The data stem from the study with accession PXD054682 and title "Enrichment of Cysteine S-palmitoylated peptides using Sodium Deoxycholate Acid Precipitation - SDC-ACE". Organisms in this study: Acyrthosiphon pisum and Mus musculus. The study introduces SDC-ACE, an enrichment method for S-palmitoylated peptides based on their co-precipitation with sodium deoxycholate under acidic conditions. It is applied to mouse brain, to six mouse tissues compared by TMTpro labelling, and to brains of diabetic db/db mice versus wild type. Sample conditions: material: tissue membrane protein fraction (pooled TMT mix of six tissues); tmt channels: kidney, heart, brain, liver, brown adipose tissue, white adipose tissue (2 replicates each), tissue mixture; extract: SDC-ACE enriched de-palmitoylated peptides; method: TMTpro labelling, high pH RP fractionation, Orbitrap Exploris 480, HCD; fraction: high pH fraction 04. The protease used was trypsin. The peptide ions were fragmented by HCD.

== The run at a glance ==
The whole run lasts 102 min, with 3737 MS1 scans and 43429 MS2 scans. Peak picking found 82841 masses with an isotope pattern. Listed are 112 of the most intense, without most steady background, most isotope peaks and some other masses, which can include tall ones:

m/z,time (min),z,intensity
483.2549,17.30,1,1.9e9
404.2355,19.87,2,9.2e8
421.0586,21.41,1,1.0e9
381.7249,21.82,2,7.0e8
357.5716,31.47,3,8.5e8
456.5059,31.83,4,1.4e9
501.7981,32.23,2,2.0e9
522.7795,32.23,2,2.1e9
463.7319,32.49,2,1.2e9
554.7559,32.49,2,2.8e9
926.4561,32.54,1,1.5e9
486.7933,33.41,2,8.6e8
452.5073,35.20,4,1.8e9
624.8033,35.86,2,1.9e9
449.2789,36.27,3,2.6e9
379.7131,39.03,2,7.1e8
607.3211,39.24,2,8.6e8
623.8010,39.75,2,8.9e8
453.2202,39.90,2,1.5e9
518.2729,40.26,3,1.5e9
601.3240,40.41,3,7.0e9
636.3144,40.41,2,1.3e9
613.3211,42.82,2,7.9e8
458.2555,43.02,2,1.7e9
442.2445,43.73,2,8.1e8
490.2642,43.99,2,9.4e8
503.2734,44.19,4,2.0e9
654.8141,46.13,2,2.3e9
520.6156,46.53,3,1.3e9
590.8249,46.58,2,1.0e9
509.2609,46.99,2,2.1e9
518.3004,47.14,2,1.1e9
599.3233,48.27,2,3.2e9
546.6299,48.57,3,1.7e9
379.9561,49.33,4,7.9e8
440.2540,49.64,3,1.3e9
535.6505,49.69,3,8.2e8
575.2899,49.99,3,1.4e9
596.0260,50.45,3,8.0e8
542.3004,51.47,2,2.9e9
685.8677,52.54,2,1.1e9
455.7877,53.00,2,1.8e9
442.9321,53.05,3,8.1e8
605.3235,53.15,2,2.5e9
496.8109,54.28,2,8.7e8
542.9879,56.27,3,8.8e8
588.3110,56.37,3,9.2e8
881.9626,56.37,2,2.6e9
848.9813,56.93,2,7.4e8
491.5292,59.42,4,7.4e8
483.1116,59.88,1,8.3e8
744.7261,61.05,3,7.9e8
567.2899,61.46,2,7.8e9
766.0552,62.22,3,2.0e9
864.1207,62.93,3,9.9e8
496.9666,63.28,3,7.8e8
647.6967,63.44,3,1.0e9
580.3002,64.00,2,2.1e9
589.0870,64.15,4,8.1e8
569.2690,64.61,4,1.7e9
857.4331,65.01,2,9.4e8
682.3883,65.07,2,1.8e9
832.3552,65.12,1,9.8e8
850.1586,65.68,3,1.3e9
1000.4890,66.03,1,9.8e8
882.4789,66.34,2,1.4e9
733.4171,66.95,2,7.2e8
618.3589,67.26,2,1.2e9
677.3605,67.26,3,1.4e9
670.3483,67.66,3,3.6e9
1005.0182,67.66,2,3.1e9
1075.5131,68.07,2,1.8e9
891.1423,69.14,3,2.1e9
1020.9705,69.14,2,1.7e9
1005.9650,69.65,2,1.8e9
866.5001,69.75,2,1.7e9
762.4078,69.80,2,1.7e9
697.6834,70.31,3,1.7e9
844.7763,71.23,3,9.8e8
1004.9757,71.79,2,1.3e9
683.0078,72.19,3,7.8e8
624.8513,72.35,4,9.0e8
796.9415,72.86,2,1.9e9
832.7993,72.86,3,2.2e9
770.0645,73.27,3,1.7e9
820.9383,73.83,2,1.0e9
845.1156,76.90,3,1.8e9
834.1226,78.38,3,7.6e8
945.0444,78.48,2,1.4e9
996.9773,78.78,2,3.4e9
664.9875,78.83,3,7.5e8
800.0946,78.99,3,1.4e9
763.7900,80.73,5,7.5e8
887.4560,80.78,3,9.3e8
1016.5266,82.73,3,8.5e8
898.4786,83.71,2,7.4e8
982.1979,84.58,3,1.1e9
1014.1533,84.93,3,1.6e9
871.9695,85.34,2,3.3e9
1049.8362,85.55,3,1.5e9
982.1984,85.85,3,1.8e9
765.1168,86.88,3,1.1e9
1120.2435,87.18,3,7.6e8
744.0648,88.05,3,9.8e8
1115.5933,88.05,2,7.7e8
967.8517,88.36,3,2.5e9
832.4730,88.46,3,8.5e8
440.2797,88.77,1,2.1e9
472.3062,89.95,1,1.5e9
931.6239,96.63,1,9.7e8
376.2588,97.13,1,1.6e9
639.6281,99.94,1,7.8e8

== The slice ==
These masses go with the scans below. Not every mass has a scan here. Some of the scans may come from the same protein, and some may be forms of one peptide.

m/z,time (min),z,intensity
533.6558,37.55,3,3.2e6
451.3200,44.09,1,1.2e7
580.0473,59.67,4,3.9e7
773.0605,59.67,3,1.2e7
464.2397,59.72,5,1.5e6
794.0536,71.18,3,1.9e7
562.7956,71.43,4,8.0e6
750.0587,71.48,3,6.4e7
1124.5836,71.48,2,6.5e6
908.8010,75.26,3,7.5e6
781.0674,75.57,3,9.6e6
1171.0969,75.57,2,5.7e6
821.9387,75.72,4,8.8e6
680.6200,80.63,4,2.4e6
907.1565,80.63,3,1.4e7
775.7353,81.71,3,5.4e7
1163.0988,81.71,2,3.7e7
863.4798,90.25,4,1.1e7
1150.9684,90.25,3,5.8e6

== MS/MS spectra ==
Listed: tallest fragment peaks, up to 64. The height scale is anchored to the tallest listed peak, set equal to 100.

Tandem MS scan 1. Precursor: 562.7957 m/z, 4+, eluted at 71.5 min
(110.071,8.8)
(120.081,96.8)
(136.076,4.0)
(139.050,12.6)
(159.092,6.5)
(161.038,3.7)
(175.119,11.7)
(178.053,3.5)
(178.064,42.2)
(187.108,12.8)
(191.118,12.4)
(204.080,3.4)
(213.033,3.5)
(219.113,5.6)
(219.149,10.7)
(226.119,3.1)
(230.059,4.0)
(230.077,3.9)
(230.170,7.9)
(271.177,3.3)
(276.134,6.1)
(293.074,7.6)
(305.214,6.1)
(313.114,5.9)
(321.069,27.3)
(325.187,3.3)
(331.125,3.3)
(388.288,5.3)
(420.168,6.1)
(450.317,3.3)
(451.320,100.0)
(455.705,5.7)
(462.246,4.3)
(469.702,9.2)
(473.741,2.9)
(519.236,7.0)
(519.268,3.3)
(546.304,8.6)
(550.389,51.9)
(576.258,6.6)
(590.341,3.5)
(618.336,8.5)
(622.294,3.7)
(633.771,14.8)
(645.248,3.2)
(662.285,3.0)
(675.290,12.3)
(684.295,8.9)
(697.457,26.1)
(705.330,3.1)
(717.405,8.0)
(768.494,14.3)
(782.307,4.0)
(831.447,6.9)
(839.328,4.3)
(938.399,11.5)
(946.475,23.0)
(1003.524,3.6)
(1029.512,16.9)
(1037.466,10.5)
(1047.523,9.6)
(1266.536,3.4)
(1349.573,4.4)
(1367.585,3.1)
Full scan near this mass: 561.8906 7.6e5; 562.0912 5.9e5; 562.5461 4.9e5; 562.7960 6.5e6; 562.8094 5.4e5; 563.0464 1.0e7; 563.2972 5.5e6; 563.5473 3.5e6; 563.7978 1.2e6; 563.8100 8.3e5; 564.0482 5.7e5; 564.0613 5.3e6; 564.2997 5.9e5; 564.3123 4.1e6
Ions assigned: 451.320 y1+, 120.081 immonium F, 550.389 y2+, 321.069 b2+, 697.457 y3+, 633.771 b11++, 768.494 y4+, 191.118 int. AF-CO, 675.290 b12-H2O++, 938.399 b8+, 1037.466 b9+, 469.702 b8++, 684.295 b12++, 110.071 immonium H, 618.336 int. PQVHGV, 293.074 a2+, 519.236 b9++, 576.258 b10++, 420.168 b7++, 305.214 tag ion, 313.114 int. NDT-H2O, 219.113 int. AF, 1349.573 b12-H2O+, 462.246 int. PQVH, 839.328 b7+, 782.307 b6+, 230.077 int. ND, 1266.536 b11+, 519.268 int. PQVHG, 325.187 int. PQV, 331.125 int. NDT, 645.248 b5+, 226.119 int. PQ, 1367.585 b12+
Best hit: C(+57.02)C(+57.02)PQVHGVVNDTIAFVK(+304.21) [high]
Source protein: Histidine ammonia-lyase (Hal, P35492)

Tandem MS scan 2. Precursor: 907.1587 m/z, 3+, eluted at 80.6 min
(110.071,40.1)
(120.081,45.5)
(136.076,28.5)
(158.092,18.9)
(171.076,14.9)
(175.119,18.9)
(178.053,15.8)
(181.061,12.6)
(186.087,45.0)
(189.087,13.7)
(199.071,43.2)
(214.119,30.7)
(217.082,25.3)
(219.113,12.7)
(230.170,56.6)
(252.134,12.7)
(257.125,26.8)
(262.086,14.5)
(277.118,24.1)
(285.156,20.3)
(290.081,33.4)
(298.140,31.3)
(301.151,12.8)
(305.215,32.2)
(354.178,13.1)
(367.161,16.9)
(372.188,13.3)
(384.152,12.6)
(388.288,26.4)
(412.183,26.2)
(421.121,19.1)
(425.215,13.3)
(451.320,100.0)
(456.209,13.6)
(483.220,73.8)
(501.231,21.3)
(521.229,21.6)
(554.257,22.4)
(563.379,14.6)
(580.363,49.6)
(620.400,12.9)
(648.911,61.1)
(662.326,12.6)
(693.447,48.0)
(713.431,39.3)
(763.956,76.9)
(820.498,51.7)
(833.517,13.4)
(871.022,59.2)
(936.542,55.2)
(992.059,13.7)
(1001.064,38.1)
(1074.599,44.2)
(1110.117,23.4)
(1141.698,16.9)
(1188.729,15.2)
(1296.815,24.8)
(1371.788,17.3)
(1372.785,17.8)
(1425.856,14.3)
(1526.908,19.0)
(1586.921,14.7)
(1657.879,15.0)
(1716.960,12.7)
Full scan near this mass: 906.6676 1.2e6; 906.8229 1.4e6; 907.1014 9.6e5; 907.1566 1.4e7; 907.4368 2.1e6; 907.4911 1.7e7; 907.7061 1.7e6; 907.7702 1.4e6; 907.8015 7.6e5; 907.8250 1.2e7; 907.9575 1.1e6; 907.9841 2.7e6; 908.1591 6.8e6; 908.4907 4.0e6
Ions assigned: 451.320 y1+, 763.956 y8++, 483.220 b5-H2O+, 648.911 y6++, 871.022 y10++, 936.542 y11++, 820.498 y9++, 580.363 y2+, 693.447 y3+, 120.081 immonium F, 186.087 int. NA, 1074.599 y13++, 199.071 b2-H2O+, 713.431 y7++, 1001.064 y12++, 305.215 tag ion, 298.140 b3-H2O+, 214.119 int. VN, 257.125 int. NAA, 412.183 b4-H2O+, 217.082 b2+, 1296.815 y6+, 277.118 int. FE, 1110.117 y14++, 554.257 b6-H2O+, 501.231 b5+, 285.156 int. VNA, 1526.908 y8+, 158.092 int. NA-CO, 563.379 y4++, 1425.856 y7+, 992.059 y12-H2O++, 189.087 a2+, 372.188 int. SVNA, 620.400 y5++, 301.151 int. SVN, 219.113 int. AF
Best hit: ESVNAAFEMTLTEGNK(+304.21)LEK(+304.21) [high]
Source protein: Enoyl-CoA hydratase, mitochondrial (Echs1, Q8BH95)

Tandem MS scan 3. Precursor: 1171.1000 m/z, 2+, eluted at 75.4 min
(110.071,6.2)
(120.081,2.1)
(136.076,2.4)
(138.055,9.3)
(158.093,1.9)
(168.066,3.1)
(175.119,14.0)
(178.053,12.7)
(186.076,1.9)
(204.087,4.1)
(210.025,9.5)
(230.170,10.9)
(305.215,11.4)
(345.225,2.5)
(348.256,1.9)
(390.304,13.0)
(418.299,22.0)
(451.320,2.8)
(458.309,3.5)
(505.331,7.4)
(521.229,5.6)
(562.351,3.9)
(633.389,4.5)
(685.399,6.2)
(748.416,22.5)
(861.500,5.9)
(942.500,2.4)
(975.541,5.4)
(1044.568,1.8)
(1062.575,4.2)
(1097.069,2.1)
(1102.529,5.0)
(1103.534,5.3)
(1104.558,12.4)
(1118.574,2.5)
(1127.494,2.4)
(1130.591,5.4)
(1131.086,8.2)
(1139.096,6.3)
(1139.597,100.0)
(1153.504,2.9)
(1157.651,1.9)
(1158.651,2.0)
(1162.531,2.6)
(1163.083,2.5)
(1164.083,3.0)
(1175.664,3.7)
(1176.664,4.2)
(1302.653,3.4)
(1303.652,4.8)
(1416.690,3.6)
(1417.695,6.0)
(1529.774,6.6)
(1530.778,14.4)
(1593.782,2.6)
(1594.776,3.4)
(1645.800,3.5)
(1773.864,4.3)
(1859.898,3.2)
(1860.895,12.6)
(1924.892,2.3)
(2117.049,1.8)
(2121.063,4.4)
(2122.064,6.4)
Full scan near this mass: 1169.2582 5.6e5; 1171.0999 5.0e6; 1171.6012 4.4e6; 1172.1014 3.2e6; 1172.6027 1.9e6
Ions assigned: 748.416 b5+, 418.299 b1+, 175.119 y1+, 390.304 a1+, 305.215 tag ion, 505.331 b2+, 1529.774 y14-CH4SO+, 1139.096 prec-CH4SO++, 685.399 y7-CH4SO+, 1417.695 y13-CH4SO+ 13C, 861.500 b6+, 975.541 b7+, 1103.534 y10-CH4SO+ 13C, 1102.529 y10-CH4SO+, 1303.652 y12-CH4SO+ 13C, 633.389 b4+, 1062.575 b8+, 1176.664 b9+ 13C, 562.351 b3+, 1175.664 b9+, 1416.690 y13-CH4SO+, 458.309 y4+, 1594.776 y14+ 13C, 1302.653 y12-CH4SO+, 1859.898 y18-CH4SO+, 1593.782 y14+, 345.225 y3+, 942.500 y9-CH4SO+, 1158.651 b9-H2O+ 13C, 1157.651 b9-H2O+, 158.093 y1-NH3+, 1044.568 b8-H2O+
Best hit: (+304.21)-ISGADINSIC(+57.02)QESGM(+15.99)LAVR [high]
Source protein: 26S proteasome regulatory subunit 6B (Psmc4, P54775)

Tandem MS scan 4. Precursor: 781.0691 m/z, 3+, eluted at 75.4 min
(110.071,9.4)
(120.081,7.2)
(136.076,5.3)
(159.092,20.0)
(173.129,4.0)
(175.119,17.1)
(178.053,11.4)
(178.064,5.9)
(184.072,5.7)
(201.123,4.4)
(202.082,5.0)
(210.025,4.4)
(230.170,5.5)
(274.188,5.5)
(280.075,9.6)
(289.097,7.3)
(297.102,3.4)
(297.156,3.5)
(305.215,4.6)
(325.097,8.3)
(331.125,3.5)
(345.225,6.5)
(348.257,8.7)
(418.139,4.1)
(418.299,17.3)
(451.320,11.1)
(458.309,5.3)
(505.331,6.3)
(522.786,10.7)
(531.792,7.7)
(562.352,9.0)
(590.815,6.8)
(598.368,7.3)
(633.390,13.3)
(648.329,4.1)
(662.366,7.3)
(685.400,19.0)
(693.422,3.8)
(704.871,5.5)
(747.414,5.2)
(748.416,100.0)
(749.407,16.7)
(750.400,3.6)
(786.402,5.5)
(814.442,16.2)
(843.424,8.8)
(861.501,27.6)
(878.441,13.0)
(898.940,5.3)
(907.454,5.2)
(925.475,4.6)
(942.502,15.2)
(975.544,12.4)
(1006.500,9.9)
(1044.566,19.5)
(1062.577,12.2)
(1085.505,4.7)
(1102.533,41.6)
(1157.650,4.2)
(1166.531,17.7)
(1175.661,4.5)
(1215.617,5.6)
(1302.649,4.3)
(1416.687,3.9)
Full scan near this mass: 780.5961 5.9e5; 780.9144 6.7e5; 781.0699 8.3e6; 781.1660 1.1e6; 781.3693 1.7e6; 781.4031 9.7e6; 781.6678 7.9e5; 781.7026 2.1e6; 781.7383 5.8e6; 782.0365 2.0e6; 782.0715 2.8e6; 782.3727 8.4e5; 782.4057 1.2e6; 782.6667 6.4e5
The same neutral mass as scan 3, at another charge and at about the same time. The peaks in common include scan 3's b5+, b6+, b7+, b8+, b9+, y1+, y3+ and y4+.
Ions assigned: 748.416 b5+, 1102.533 y10-CH4SO+, 861.501 b6+, 1044.566 b8-H2O+, 685.400 y7-CH4SO+, 1166.531 y10+, 418.299 b1+, 175.119 y1+, 814.442 y8-CH4SO+, 942.502 y9-CH4SO+, 633.390 b4+, 878.441 y8+, 975.544 b7+, 1062.577 b8+, 1006.500 y9+, 562.352 b3+, 598.368 y6-CH4SO+, 289.097 int. C(+57.02)Q, 662.366 y6+, 345.225 y3+, 505.331 b2+, 184.072 int. NS-H2O, 1215.617 y11-CH4SO+, 274.188 y2+, 458.309 y4+, 202.082 int. NS, 305.215 tag ion, 1175.661 b9+, 201.123 int. SI, 1302.649 y12-CH4SO+, 1157.650 b9-H2O+, 418.139 int. C(+57.02)QE, 173.129 int. SI-CO, 1416.687 y13-CH4SO+, 331.125 int. SGAD
Best hit: (+304.21)-ISGADINSIC(+57.02)QESGM(+15.99)LAVR [high]
Source protein: 26S proteasome regulatory subunit 6B (Psmc4, P54775)

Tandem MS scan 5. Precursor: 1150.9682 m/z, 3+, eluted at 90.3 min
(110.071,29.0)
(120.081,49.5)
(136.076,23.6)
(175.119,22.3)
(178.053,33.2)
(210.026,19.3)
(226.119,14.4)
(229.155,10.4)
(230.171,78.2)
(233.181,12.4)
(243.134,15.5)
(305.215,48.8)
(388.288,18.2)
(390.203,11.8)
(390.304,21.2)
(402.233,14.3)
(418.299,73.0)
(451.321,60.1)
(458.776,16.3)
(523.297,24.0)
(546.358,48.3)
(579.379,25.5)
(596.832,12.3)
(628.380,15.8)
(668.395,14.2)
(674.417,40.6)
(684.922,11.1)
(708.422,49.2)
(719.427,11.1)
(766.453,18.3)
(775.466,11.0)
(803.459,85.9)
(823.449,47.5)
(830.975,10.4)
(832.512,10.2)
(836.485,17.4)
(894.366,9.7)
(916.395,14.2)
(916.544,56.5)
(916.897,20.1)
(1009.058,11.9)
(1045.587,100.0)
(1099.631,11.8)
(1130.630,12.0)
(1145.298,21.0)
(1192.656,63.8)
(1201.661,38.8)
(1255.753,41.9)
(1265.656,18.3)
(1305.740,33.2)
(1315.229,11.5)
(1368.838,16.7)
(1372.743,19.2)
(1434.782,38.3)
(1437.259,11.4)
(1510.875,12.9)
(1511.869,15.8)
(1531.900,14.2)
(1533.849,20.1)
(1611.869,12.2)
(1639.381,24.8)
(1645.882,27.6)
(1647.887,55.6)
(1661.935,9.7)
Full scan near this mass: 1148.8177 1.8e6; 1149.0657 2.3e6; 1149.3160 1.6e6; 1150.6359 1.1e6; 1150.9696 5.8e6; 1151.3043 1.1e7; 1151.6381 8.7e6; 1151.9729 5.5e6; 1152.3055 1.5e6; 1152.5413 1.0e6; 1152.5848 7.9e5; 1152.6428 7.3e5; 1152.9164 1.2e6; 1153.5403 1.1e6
Ions assigned: 1045.587 b6+, 803.459 b4+, 418.299 b1+, 1192.656 b7+, 451.321 y1+, 916.544 b5+, 120.081 immonium F, 708.422 y3+, 305.215 tag ion, 546.358 b2+, 823.449 y4+, 1255.753 y5+, 674.417 b3+, 1434.782 b9+, 1305.740 b8+, 579.379 y2+, 136.076 immonium Y, 390.304 a1+, 1145.298 prec-NH3+++, 1533.849 b10+, 766.453 y7++, 1368.838 y6+, 628.380 y5++, 243.134 int. EL, 1531.900 y7+, 1009.058 y11++, 390.203 int. LEF, 684.922 y6++, 775.466 a4+, 830.975 y8++
Best hit: (+304.21)-LQQELEFLEVQEEYIK(+304.21)DEQK(+304.21) [high]
Source protein: 26S proteasome regulatory subunit 6B (Psmc4, P54775)

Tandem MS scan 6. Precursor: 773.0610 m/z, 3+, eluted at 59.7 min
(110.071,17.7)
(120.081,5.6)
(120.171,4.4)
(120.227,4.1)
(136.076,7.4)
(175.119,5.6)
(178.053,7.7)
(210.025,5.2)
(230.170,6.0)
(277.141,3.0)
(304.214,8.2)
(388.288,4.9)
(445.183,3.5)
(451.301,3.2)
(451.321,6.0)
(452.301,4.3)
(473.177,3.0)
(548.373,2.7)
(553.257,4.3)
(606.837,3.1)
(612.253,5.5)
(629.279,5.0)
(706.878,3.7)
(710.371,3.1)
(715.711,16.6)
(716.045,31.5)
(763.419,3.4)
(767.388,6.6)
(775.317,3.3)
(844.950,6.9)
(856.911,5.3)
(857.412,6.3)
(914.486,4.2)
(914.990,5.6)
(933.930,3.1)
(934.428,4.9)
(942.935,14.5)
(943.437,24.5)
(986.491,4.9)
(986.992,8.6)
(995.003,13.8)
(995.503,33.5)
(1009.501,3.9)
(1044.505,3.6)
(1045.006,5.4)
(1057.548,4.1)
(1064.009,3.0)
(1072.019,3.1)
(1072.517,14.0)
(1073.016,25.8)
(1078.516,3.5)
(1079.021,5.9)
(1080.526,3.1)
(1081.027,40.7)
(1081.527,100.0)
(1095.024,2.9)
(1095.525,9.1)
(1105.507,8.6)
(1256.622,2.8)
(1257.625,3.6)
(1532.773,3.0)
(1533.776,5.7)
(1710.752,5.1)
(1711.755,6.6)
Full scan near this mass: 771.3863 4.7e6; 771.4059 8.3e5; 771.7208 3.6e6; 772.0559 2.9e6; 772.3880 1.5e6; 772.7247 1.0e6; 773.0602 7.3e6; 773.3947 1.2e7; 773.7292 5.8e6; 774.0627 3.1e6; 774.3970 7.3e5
Ions assigned: 716.045 y15+++ 13C, 110.071 immonium H, 715.711 y15+++, 1105.507 b9+, 304.214 y2++, 136.076 immonium Y, 844.950 y12++, 767.388 prec-NH3+++, 1711.755 b15+ 13C, 451.321 y1+, 914.990 y13-NH3++ 13C, 120.081 immonium F, 612.253 b5-NH3+, 1710.752 b15+, 629.279 b5+, 934.428 b16++ 13C, 553.257 b9++, 914.486 y13-NH3++, 706.878 y10++, 445.183 a4+, 763.419 y11++, 775.317 b6-NH3+, 933.930 b16++, 606.837 y8++, 473.177 b4+
Best hit: GDYHRYLAEFATGNDRK(+304.21) [fairly high]
Source protein: 14-3-3 protein epsilon (Ywhae, P62259)

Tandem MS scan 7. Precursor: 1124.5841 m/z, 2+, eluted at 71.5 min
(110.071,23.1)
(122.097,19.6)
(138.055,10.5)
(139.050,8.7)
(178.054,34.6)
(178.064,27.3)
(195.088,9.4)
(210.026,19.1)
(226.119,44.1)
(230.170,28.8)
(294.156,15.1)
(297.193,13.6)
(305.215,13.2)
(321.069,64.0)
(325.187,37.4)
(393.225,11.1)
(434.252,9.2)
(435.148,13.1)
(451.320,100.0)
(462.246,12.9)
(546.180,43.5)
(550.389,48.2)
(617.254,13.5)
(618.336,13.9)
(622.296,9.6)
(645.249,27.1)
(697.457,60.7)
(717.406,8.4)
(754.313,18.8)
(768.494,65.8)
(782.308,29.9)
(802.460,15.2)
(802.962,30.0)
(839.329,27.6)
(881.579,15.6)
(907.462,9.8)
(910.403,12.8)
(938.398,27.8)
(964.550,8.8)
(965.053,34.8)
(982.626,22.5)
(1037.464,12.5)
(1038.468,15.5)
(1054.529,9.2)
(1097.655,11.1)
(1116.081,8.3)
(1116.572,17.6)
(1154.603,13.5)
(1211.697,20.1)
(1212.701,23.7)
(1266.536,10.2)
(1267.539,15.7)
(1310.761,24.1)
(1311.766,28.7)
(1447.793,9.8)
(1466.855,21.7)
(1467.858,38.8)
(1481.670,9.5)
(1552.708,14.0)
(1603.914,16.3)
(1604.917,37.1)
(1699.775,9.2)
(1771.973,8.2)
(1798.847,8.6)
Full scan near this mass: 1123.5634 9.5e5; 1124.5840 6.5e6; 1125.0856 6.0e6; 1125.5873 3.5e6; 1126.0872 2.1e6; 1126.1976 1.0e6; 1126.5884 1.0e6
Same neutral mass as scan 1, in a different charge state and at about the same time. Recurring here: that scan's b7+, b8+, b9+, b11+, y1+, y2+, y3+ and y4+.
Ions assigned: 451.320 y1+, 768.494 y4+, 321.069 b2+, 697.457 y3+, 550.389 y2+, 226.119 int. PQ, 546.180 b4+, 325.187 int. PQV, 782.308 b6+, 1311.766 y9+ 13C, 938.398 b8+, 839.329 b7+, 645.249 b5+, 1310.761 y9+, 1212.701 y8+ 13C, 110.071 immonium H, 982.626 y6+, 1466.855 y11+, 1211.697 y8+, 754.313 a6+, 1603.914 y12+, 1267.539 b11+ 13C, 881.579 y5+, 1038.468 b9+ 13C, 802.460 y12++, 294.156 int. VHG, 618.336 int. PQVHGV, 617.254 a5+, 305.215 tag ion, 462.246 int. PQVH, 910.403 a8+, 1037.464 b9+, 1097.655 y7+, 393.225 int. VHGV, 1266.536 b11+, 195.088 int. HG, 964.550 y15++
Best hit: C(+57.02)C(+57.02)PQVHGVVNDTIAFVK(+304.21) [high]
Source protein: Histidine ammonia-lyase (Hal, P35492)

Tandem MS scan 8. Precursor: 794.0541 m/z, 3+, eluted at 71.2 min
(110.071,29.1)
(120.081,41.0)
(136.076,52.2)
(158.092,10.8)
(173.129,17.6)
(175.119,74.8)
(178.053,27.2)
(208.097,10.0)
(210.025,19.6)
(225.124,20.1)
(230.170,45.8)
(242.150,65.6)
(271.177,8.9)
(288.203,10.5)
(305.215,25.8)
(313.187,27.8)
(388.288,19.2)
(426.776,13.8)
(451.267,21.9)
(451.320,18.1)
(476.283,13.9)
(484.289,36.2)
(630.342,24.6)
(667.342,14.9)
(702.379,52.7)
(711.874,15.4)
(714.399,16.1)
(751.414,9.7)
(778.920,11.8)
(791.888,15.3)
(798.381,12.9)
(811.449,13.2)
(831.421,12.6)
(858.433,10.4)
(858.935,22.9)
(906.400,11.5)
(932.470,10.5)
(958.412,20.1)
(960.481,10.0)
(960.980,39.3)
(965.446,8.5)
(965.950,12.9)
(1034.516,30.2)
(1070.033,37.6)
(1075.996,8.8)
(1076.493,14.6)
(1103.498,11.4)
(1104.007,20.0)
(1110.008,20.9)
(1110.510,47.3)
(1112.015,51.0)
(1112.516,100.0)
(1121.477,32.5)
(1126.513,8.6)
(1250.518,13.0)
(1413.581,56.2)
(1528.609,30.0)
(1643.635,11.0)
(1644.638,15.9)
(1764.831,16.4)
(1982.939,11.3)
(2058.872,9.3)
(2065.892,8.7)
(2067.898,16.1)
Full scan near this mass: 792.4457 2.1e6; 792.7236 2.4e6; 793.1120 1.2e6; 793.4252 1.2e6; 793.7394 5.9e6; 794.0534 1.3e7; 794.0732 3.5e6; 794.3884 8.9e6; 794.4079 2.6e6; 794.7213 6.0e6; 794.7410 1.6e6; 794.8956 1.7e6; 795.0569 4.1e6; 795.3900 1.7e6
Ions assigned: 175.119 y1+, 1413.581 y10+, 136.076 immonium Y, 484.289 b3++, 1121.477 y8+, 1528.609 y11+, 305.215 tag ion, 630.342 b5++, 451.267 y3+, 958.412 y7+, 1644.638 y12+ 13C, 711.874 b6++, 791.888 b7++, 667.342 y5+, 426.776 b2++, 1250.518 y9+, 798.381 y6+, 965.950 b10++ 13C, 1643.635 y12+, 158.092 y1-NH3+, 288.203 y2+, 271.177 y2-NH3+, 965.446 b10++
Best hit: (+304.21)-K(+304.21)DDYEYC(+57.02)MSEYLR [high]
Source protein: Geranylgeranyl transferase type-2 subunit beta (Rabggtb, P53612)

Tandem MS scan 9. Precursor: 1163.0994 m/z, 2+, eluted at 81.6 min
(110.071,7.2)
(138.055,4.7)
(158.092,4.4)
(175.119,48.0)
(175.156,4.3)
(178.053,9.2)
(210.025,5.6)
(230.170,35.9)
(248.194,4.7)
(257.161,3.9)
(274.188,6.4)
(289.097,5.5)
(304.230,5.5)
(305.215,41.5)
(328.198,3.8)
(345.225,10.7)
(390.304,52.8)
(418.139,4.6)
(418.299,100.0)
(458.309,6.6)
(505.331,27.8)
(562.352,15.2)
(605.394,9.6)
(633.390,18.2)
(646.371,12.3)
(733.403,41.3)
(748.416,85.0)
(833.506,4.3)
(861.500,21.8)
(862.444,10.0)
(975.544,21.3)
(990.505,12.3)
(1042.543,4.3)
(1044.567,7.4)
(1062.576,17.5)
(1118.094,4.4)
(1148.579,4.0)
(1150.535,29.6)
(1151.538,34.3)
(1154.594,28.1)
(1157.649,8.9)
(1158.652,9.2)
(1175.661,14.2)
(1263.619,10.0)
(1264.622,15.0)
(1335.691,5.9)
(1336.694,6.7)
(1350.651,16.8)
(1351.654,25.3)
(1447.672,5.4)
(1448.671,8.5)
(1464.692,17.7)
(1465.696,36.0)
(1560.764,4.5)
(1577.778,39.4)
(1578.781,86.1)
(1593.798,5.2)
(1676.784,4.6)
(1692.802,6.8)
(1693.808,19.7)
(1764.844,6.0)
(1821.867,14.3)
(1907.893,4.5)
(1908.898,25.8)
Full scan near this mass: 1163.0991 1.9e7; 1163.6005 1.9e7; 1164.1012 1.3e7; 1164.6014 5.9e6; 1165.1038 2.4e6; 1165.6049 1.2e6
Against scan 3, this peptide measures about 16.00 Da lighter. The peaks in common include scan 3's b5+, b6+, b7+, b8+, b9+, y1+, y3+ and y4+. Moved by the same mass: that scan's y14+ to 1577.778.
Ions assigned: 418.299 b1+, 748.416 b5+, 390.304 a1+, 175.119 y1+, 305.215 tag ion, 733.403 y7+, 1577.778 y14+, 1151.538 y10+ 13C, 1150.535 y10+, 1154.594 prec-NH3++, 505.331 b2+, 1351.654 y12+ 13C, 861.500 b6+, 975.544 b7+, 633.390 b4+, 1464.692 y13+, 1062.576 b8+, 1350.651 y12+, 562.352 b3+, 1264.622 y11+ 13C, 1175.661 b9+, 990.505 y9+, 646.371 y6+, 345.225 y3+, 1263.619 y11+, 862.444 y8+, 605.394 a4+, 1158.652 b9-H2O+ 13C, 1157.649 b9-H2O+, 1448.671 y13-NH3+ 13C, 1044.567 b8-H2O+, 1692.802 y15+, 1336.694 b10+ 13C, 458.309 y4+, 274.188 y2+, 1335.691 b10+, 289.097 int. C(+57.02)Q, 1447.672 y13-NH3+, 418.139 int. C(+57.02)QE, 1560.764 y14-NH3+, 1907.893 y18+, 158.092 y1-NH3+, 833.506 a6+, 257.161 y2-NH3+, 328.198 y3-NH3+
Best hit: (+304.21)-ISGADINSIC(+57.02)QESGMLAVR [high]
Source protein: 26S proteasome regulatory subunit 6B (Psmc4, P54775)

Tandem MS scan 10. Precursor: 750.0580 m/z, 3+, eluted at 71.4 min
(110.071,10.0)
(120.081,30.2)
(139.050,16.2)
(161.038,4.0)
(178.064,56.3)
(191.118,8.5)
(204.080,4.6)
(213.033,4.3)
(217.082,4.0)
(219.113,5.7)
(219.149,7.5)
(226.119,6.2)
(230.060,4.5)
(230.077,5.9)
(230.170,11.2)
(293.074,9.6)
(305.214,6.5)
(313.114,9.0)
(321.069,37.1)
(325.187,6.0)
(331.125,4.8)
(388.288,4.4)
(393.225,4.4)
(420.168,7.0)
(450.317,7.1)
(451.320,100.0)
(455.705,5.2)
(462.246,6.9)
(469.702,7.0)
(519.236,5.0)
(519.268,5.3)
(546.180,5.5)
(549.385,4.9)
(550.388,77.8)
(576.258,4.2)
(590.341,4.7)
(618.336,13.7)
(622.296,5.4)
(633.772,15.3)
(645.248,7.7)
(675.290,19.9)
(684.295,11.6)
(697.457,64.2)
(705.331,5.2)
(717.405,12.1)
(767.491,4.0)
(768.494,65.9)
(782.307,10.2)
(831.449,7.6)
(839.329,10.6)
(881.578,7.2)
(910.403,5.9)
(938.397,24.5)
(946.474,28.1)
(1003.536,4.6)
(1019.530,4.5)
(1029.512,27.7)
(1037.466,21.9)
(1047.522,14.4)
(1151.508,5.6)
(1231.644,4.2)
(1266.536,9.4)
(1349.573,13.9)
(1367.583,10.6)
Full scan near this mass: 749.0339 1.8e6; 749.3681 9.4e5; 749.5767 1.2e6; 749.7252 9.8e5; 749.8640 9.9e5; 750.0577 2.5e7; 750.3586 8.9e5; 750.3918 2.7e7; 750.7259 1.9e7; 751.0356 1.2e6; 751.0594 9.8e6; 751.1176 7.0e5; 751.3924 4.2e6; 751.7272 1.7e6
Same neutral mass as scan 7, at another charge and at about the same time. Shared peaks include scan 7's b8+, b9+, b11+, y1+, y2+, y3+, y4+ and y5+.
Ions assigned: 451.320 y1+, 550.388 y2+, 768.494 y4+, 697.457 y3+, 321.069 b2+, 120.081 immonium F, 938.397 b8+, 1037.466 b9+, 675.290 b12-H2O++, 633.772 b11++, 1349.573 b12-H2O+, 618.336 int. PQVHGV, 684.295 b12++, 839.329 b7+, 1367.583 b12+, 782.307 b6+, 110.071 immonium H, 293.074 a2+, 1266.536 b11+, 313.114 int. NDT-H2O, 191.118 int. AF-CO, 645.248 b5+, 881.578 y5+, 420.168 b7++, 469.702 b8++, 462.246 int. PQVH, 305.214 tag ion, 226.119 int. PQ, 325.187 int. PQV, 230.077 int. ND, 910.403 a8+, 219.113 int. AF, 1151.508 b10+, 546.180 b4+, 519.268 int. PQVHG, 519.236 b9++, 331.125 int. NDT, 393.225 int. VHGV, 576.258 b10++, 217.082 int. DT
Best hit: C(+57.02)C(+57.02)PQVHGVVNDTIAFVK(+304.21) [high]
Source protein: Histidine ammonia-lyase (Hal, P35492)

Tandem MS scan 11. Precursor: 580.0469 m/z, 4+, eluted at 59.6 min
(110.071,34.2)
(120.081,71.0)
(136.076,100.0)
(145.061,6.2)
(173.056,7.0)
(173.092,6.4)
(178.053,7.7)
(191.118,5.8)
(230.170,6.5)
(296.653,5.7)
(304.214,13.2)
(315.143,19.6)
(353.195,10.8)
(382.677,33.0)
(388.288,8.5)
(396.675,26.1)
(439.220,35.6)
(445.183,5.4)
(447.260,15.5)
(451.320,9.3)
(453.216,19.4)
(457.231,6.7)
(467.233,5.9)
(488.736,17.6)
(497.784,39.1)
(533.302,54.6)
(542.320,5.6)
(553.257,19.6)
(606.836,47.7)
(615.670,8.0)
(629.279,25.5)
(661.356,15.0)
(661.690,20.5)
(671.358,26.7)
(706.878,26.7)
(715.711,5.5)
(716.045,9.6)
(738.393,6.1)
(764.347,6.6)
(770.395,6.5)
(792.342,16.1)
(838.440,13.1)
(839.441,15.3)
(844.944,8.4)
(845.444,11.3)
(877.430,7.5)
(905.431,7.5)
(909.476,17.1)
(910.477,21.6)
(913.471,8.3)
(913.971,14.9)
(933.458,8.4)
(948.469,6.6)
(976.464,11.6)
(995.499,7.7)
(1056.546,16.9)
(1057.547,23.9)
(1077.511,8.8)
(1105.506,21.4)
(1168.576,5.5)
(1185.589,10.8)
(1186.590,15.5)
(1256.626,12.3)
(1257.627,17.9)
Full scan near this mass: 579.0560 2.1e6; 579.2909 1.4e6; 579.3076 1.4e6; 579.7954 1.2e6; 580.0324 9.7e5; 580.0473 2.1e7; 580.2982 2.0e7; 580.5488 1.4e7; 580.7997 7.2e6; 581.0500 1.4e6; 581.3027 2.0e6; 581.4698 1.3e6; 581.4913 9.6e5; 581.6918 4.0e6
Same neutral mass as scan 6, at another charge and at about the same time. The peaks in common include scan 6's b9+, b9++, y1+, y2++, y8++, y10++, y12++ and y15+++.
Ions assigned: 136.076 immonium Y, 120.081 immonium F, 533.302 y7++, 606.836 y8++, 497.784 y6++, 110.071 immonium H, 671.358 y9++, 706.878 y10++, 396.675 b6++, 629.279 b5+, 1105.506 b9+, 661.690 y14+++ 13C, 315.143 b5++, 553.257 b9++, 453.216 b7++, 488.736 b8++, 792.342 b6+, 447.260 y5++, 661.356 y14+++, 304.214 y2++, 976.464 b8+, 845.444 y12++ 13C, 716.045 y15+++ 13C, 451.320 y1+, 1077.511 a9+, 844.944 y12++, 615.670 y13+++, 877.430 a7+, 905.431 b7+, 173.056 b2+, 457.231 int. YHR, 764.347 a6+, 948.469 a8+, 173.092 int. AT, 145.061 a2+, 715.711 y15+++
Best hit: GDYHRYLAEFATGNDRK(+304.21) [high]
Source protein: 14-3-3 protein epsilon (Ywhae, P62259)

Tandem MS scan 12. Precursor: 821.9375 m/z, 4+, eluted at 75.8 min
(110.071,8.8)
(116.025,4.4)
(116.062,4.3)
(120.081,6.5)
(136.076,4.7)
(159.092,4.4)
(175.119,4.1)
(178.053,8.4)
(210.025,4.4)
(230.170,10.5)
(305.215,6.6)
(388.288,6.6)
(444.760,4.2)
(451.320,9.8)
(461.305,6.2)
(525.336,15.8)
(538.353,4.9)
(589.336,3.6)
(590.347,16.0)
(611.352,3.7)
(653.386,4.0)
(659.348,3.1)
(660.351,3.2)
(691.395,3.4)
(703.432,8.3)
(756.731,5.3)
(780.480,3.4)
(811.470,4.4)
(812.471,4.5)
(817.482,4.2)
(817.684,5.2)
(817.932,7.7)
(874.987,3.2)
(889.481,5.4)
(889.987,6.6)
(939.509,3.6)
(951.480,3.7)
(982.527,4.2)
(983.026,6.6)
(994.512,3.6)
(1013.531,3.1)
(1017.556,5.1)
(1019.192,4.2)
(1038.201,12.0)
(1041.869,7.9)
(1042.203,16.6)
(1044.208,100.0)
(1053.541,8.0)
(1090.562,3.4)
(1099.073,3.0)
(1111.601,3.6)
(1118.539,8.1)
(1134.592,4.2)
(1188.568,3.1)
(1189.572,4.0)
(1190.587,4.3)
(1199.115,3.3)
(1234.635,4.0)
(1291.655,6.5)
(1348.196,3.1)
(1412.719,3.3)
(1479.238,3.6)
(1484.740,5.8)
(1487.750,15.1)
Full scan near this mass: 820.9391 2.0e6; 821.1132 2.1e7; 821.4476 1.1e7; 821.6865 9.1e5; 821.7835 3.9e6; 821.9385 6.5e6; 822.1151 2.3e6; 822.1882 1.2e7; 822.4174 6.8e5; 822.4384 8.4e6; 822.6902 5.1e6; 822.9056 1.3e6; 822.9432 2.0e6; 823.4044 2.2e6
Ions assigned: 590.347 b3+, 525.336 y6++, 451.320 y1+, 703.432 b4+, 1118.539 b18++, 817.932 prec-NH3++++ 13C, 305.215 tag ion, 1291.655 y20++, 461.305 b2+, 756.731 y17+++, 817.684 prec-NH3++++, 1017.556 b7+, 538.353 y2+, 817.482 b5+, 1134.592 y17++, 1234.635 y19++, 589.336 y12+++, 939.509 y13-NH3++, 1090.562 y16-NH3++, 780.480 y4+, 1412.719 y22++, 1199.115 y18++, 874.987 y12-NH3++, 1348.196 y21++, 1099.073 y16++
Best hit: (+304.21)-GVEINAEAGNMEAIC(+57.02)RSELRLESK(+304.21) [high]
Source protein: Delta-sarcoglycan (Sgcd, P82347)

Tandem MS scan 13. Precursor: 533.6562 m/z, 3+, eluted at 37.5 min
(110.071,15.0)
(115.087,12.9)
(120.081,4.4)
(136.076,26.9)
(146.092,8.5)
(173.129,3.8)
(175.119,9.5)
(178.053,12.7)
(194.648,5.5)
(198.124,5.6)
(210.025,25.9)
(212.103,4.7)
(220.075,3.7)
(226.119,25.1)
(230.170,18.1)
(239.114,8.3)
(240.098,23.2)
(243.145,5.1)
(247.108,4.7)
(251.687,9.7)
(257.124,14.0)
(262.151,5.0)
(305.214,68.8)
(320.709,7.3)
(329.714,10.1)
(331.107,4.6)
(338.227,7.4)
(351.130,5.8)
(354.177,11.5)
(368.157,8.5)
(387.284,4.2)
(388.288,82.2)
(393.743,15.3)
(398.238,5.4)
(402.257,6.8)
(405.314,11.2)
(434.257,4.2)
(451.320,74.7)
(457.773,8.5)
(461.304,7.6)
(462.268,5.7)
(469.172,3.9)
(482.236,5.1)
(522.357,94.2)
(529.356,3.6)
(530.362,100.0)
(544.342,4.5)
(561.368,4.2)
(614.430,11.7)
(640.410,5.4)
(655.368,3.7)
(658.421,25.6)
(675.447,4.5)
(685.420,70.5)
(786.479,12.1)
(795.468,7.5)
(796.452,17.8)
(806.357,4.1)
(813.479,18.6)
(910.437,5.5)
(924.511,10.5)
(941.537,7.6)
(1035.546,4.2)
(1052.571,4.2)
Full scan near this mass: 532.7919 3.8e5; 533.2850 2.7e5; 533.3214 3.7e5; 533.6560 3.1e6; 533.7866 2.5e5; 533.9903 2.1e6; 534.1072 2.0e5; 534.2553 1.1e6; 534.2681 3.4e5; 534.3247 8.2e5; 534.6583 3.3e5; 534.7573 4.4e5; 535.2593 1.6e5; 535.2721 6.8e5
Ions assigned: 530.362 b2+, 522.357 y2+, 451.320 y1+, 685.420 y3+, 305.214 tag ion, 136.076 immonium Y, 658.421 b3+, 226.119 int. PQ, 813.479 y4+, 796.452 y4-NH3+, 393.743 b4++, 257.124 int. QQ, 786.479 b4+, 354.177 int. PQQ, 405.314 a1+, 924.511 y5-NH3+, 329.714 b3++, 457.773 b5++, 941.537 y5+, 795.468 y4-H2O+, 320.709 b3-H2O++, 198.124 int. PQ-CO, 640.410 b3-H2O+, 482.236 int. PQQQ, 1052.571 y6-NH3+
Best hit: K(+304.21)PQQQYAK(+304.21) [fairly high]
Source protein: Thioredoxin-related transmembrane protein 1 (Tmx1, Q8VBT0)

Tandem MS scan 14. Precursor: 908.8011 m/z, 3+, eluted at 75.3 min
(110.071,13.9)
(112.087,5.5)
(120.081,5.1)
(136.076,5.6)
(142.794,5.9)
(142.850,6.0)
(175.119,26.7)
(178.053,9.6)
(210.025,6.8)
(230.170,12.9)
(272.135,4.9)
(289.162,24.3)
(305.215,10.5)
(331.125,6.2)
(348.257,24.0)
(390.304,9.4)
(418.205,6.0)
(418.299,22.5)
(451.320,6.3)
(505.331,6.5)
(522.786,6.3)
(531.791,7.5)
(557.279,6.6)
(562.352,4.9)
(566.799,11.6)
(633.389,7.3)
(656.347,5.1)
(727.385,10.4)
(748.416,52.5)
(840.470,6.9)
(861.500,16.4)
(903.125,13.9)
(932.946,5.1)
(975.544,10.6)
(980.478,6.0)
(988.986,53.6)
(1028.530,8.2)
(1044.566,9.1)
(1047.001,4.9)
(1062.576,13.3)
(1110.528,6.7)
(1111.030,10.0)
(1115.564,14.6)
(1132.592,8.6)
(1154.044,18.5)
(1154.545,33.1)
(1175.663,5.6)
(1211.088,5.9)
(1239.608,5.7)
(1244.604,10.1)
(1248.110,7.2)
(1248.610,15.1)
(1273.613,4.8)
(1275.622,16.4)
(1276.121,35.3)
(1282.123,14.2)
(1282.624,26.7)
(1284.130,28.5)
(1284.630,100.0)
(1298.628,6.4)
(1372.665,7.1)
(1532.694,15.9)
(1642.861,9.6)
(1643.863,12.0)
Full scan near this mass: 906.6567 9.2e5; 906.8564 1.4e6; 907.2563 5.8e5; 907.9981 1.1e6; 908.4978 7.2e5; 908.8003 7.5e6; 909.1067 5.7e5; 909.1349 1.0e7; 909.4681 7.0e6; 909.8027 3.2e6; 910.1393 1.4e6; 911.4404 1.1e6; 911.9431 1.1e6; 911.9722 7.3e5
Compared with scan 9, this peptide measures about 399.20 Da heavier. The peaks in common include that scan's b3+, b4+, b5+, b6+, b7+, b8+, b9+ and y1+. Moved by the same mass: scan 9's y7+ to 1132.592 (y10+ here).
Ions assigned: 988.986 y17++, 748.416 b5+, 1154.545 y21++ 13C, 175.119 y1+, 289.162 y2+, 418.299 b1+, 1154.044 y21++, 861.500 b6+, 1532.694 y13-NH3+, 1115.564 y10-NH3+, 903.125 prec-NH3+++, 1062.576 b8+, 566.799 y10++, 975.544 b7+, 305.215 tag ion, 727.385 y6-NH3+, 1244.604 y11-NH3+, 1111.030 y20++ 13C, 390.304 a1+, 1044.566 b8-H2O+, 1132.592 y10+, 1028.530 y9-NH3+, 633.389 b4+, 1372.665 y12-NH3+, 840.470 y7-NH3+, 1110.528 y20++, 557.279 y4-NH3+, 505.331 b2+, 331.125 int. SGAD, 418.205 y3+, 980.478 y17-NH3++, 1175.663 b9+, 112.087 immonium R-NH3, 656.347 y5-NH3+, 272.135 y2-NH3+, 562.352 b3+
Best hit: (+304.21)-ISGADINSIC(+57.02)QESGMLAVRENR [high]
Source protein: 26S proteasome regulatory subunit 6B (Psmc4, P54775)

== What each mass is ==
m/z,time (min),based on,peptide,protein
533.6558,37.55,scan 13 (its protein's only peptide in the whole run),K(+304.21)PQQQYAK(+304.21),Tmx1 (rests on one peptide)
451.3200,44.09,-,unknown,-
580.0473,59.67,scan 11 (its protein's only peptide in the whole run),GDYHRYLAEFATGNDRK(+304.21),Ywhae (rests on one peptide)
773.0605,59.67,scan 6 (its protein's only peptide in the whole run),GDYHRYLAEFATGNDRK(+304.21),Ywhae (rests on one peptide)
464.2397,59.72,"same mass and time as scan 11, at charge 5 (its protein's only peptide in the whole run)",GDYHRYLAEFATGNDRK(+304.21),Ywhae (rests on one peptide)
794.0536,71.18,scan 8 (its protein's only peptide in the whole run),(+304.21)-K(+304.21)DDYEYC(+57.02)MSEYLR,Rabggtb (rests on one peptide)
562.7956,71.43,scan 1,C(+57.02)C(+57.02)PQVHGVVNDTIAFVK(+304.21),Hal
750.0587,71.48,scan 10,C(+57.02)C(+57.02)PQVHGVVNDTIAFVK(+304.21),Hal
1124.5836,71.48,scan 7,C(+57.02)C(+57.02)PQVHGVVNDTIAFVK(+304.21),Hal
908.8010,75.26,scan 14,(+304.21)-ISGADINSIC(+57.02)QESGMLAVRENR,Psmc4
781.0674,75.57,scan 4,(+304.21)-ISGADINSIC(+57.02)QESGM(+15.99)LAVR,Psmc4
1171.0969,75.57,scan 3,(+304.21)-ISGADINSIC(+57.02)QESGM(+15.99)LAVR,Psmc4
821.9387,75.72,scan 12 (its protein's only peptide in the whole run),(+304.21)-GVEINAEAGNMEAIC(+57.02)RSELRLESK(+304.21),Sgcd (rests on one peptide)
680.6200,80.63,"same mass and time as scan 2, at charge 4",ESVNAAFEMTLTEGNK(+304.21)LEK(+304.21),Echs1
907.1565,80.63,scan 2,ESVNAAFEMTLTEGNK(+304.21)LEK(+304.21),Echs1
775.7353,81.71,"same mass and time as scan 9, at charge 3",(+304.21)-ISGADINSIC(+57.02)QESGMLAVR,Psmc4
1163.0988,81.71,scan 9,(+304.21)-ISGADINSIC(+57.02)QESGMLAVR,Psmc4
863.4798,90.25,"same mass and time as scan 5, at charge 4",(+304.21)-LQQELEFLEVQEEYIK(+304.21)DEQK(+304.21),Psmc4
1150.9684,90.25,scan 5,(+304.21)-LQQELEFLEVQEEYIK(+304.21)DEQK(+304.21),Psmc4

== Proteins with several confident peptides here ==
- Scans 3, 4, 5, 9 and 14: 3 peptides of 26S proteasome regulatory subunit 6B (Psmc4, P54775). These scans cover residues 47-66 and 370-391 of its 418 residues.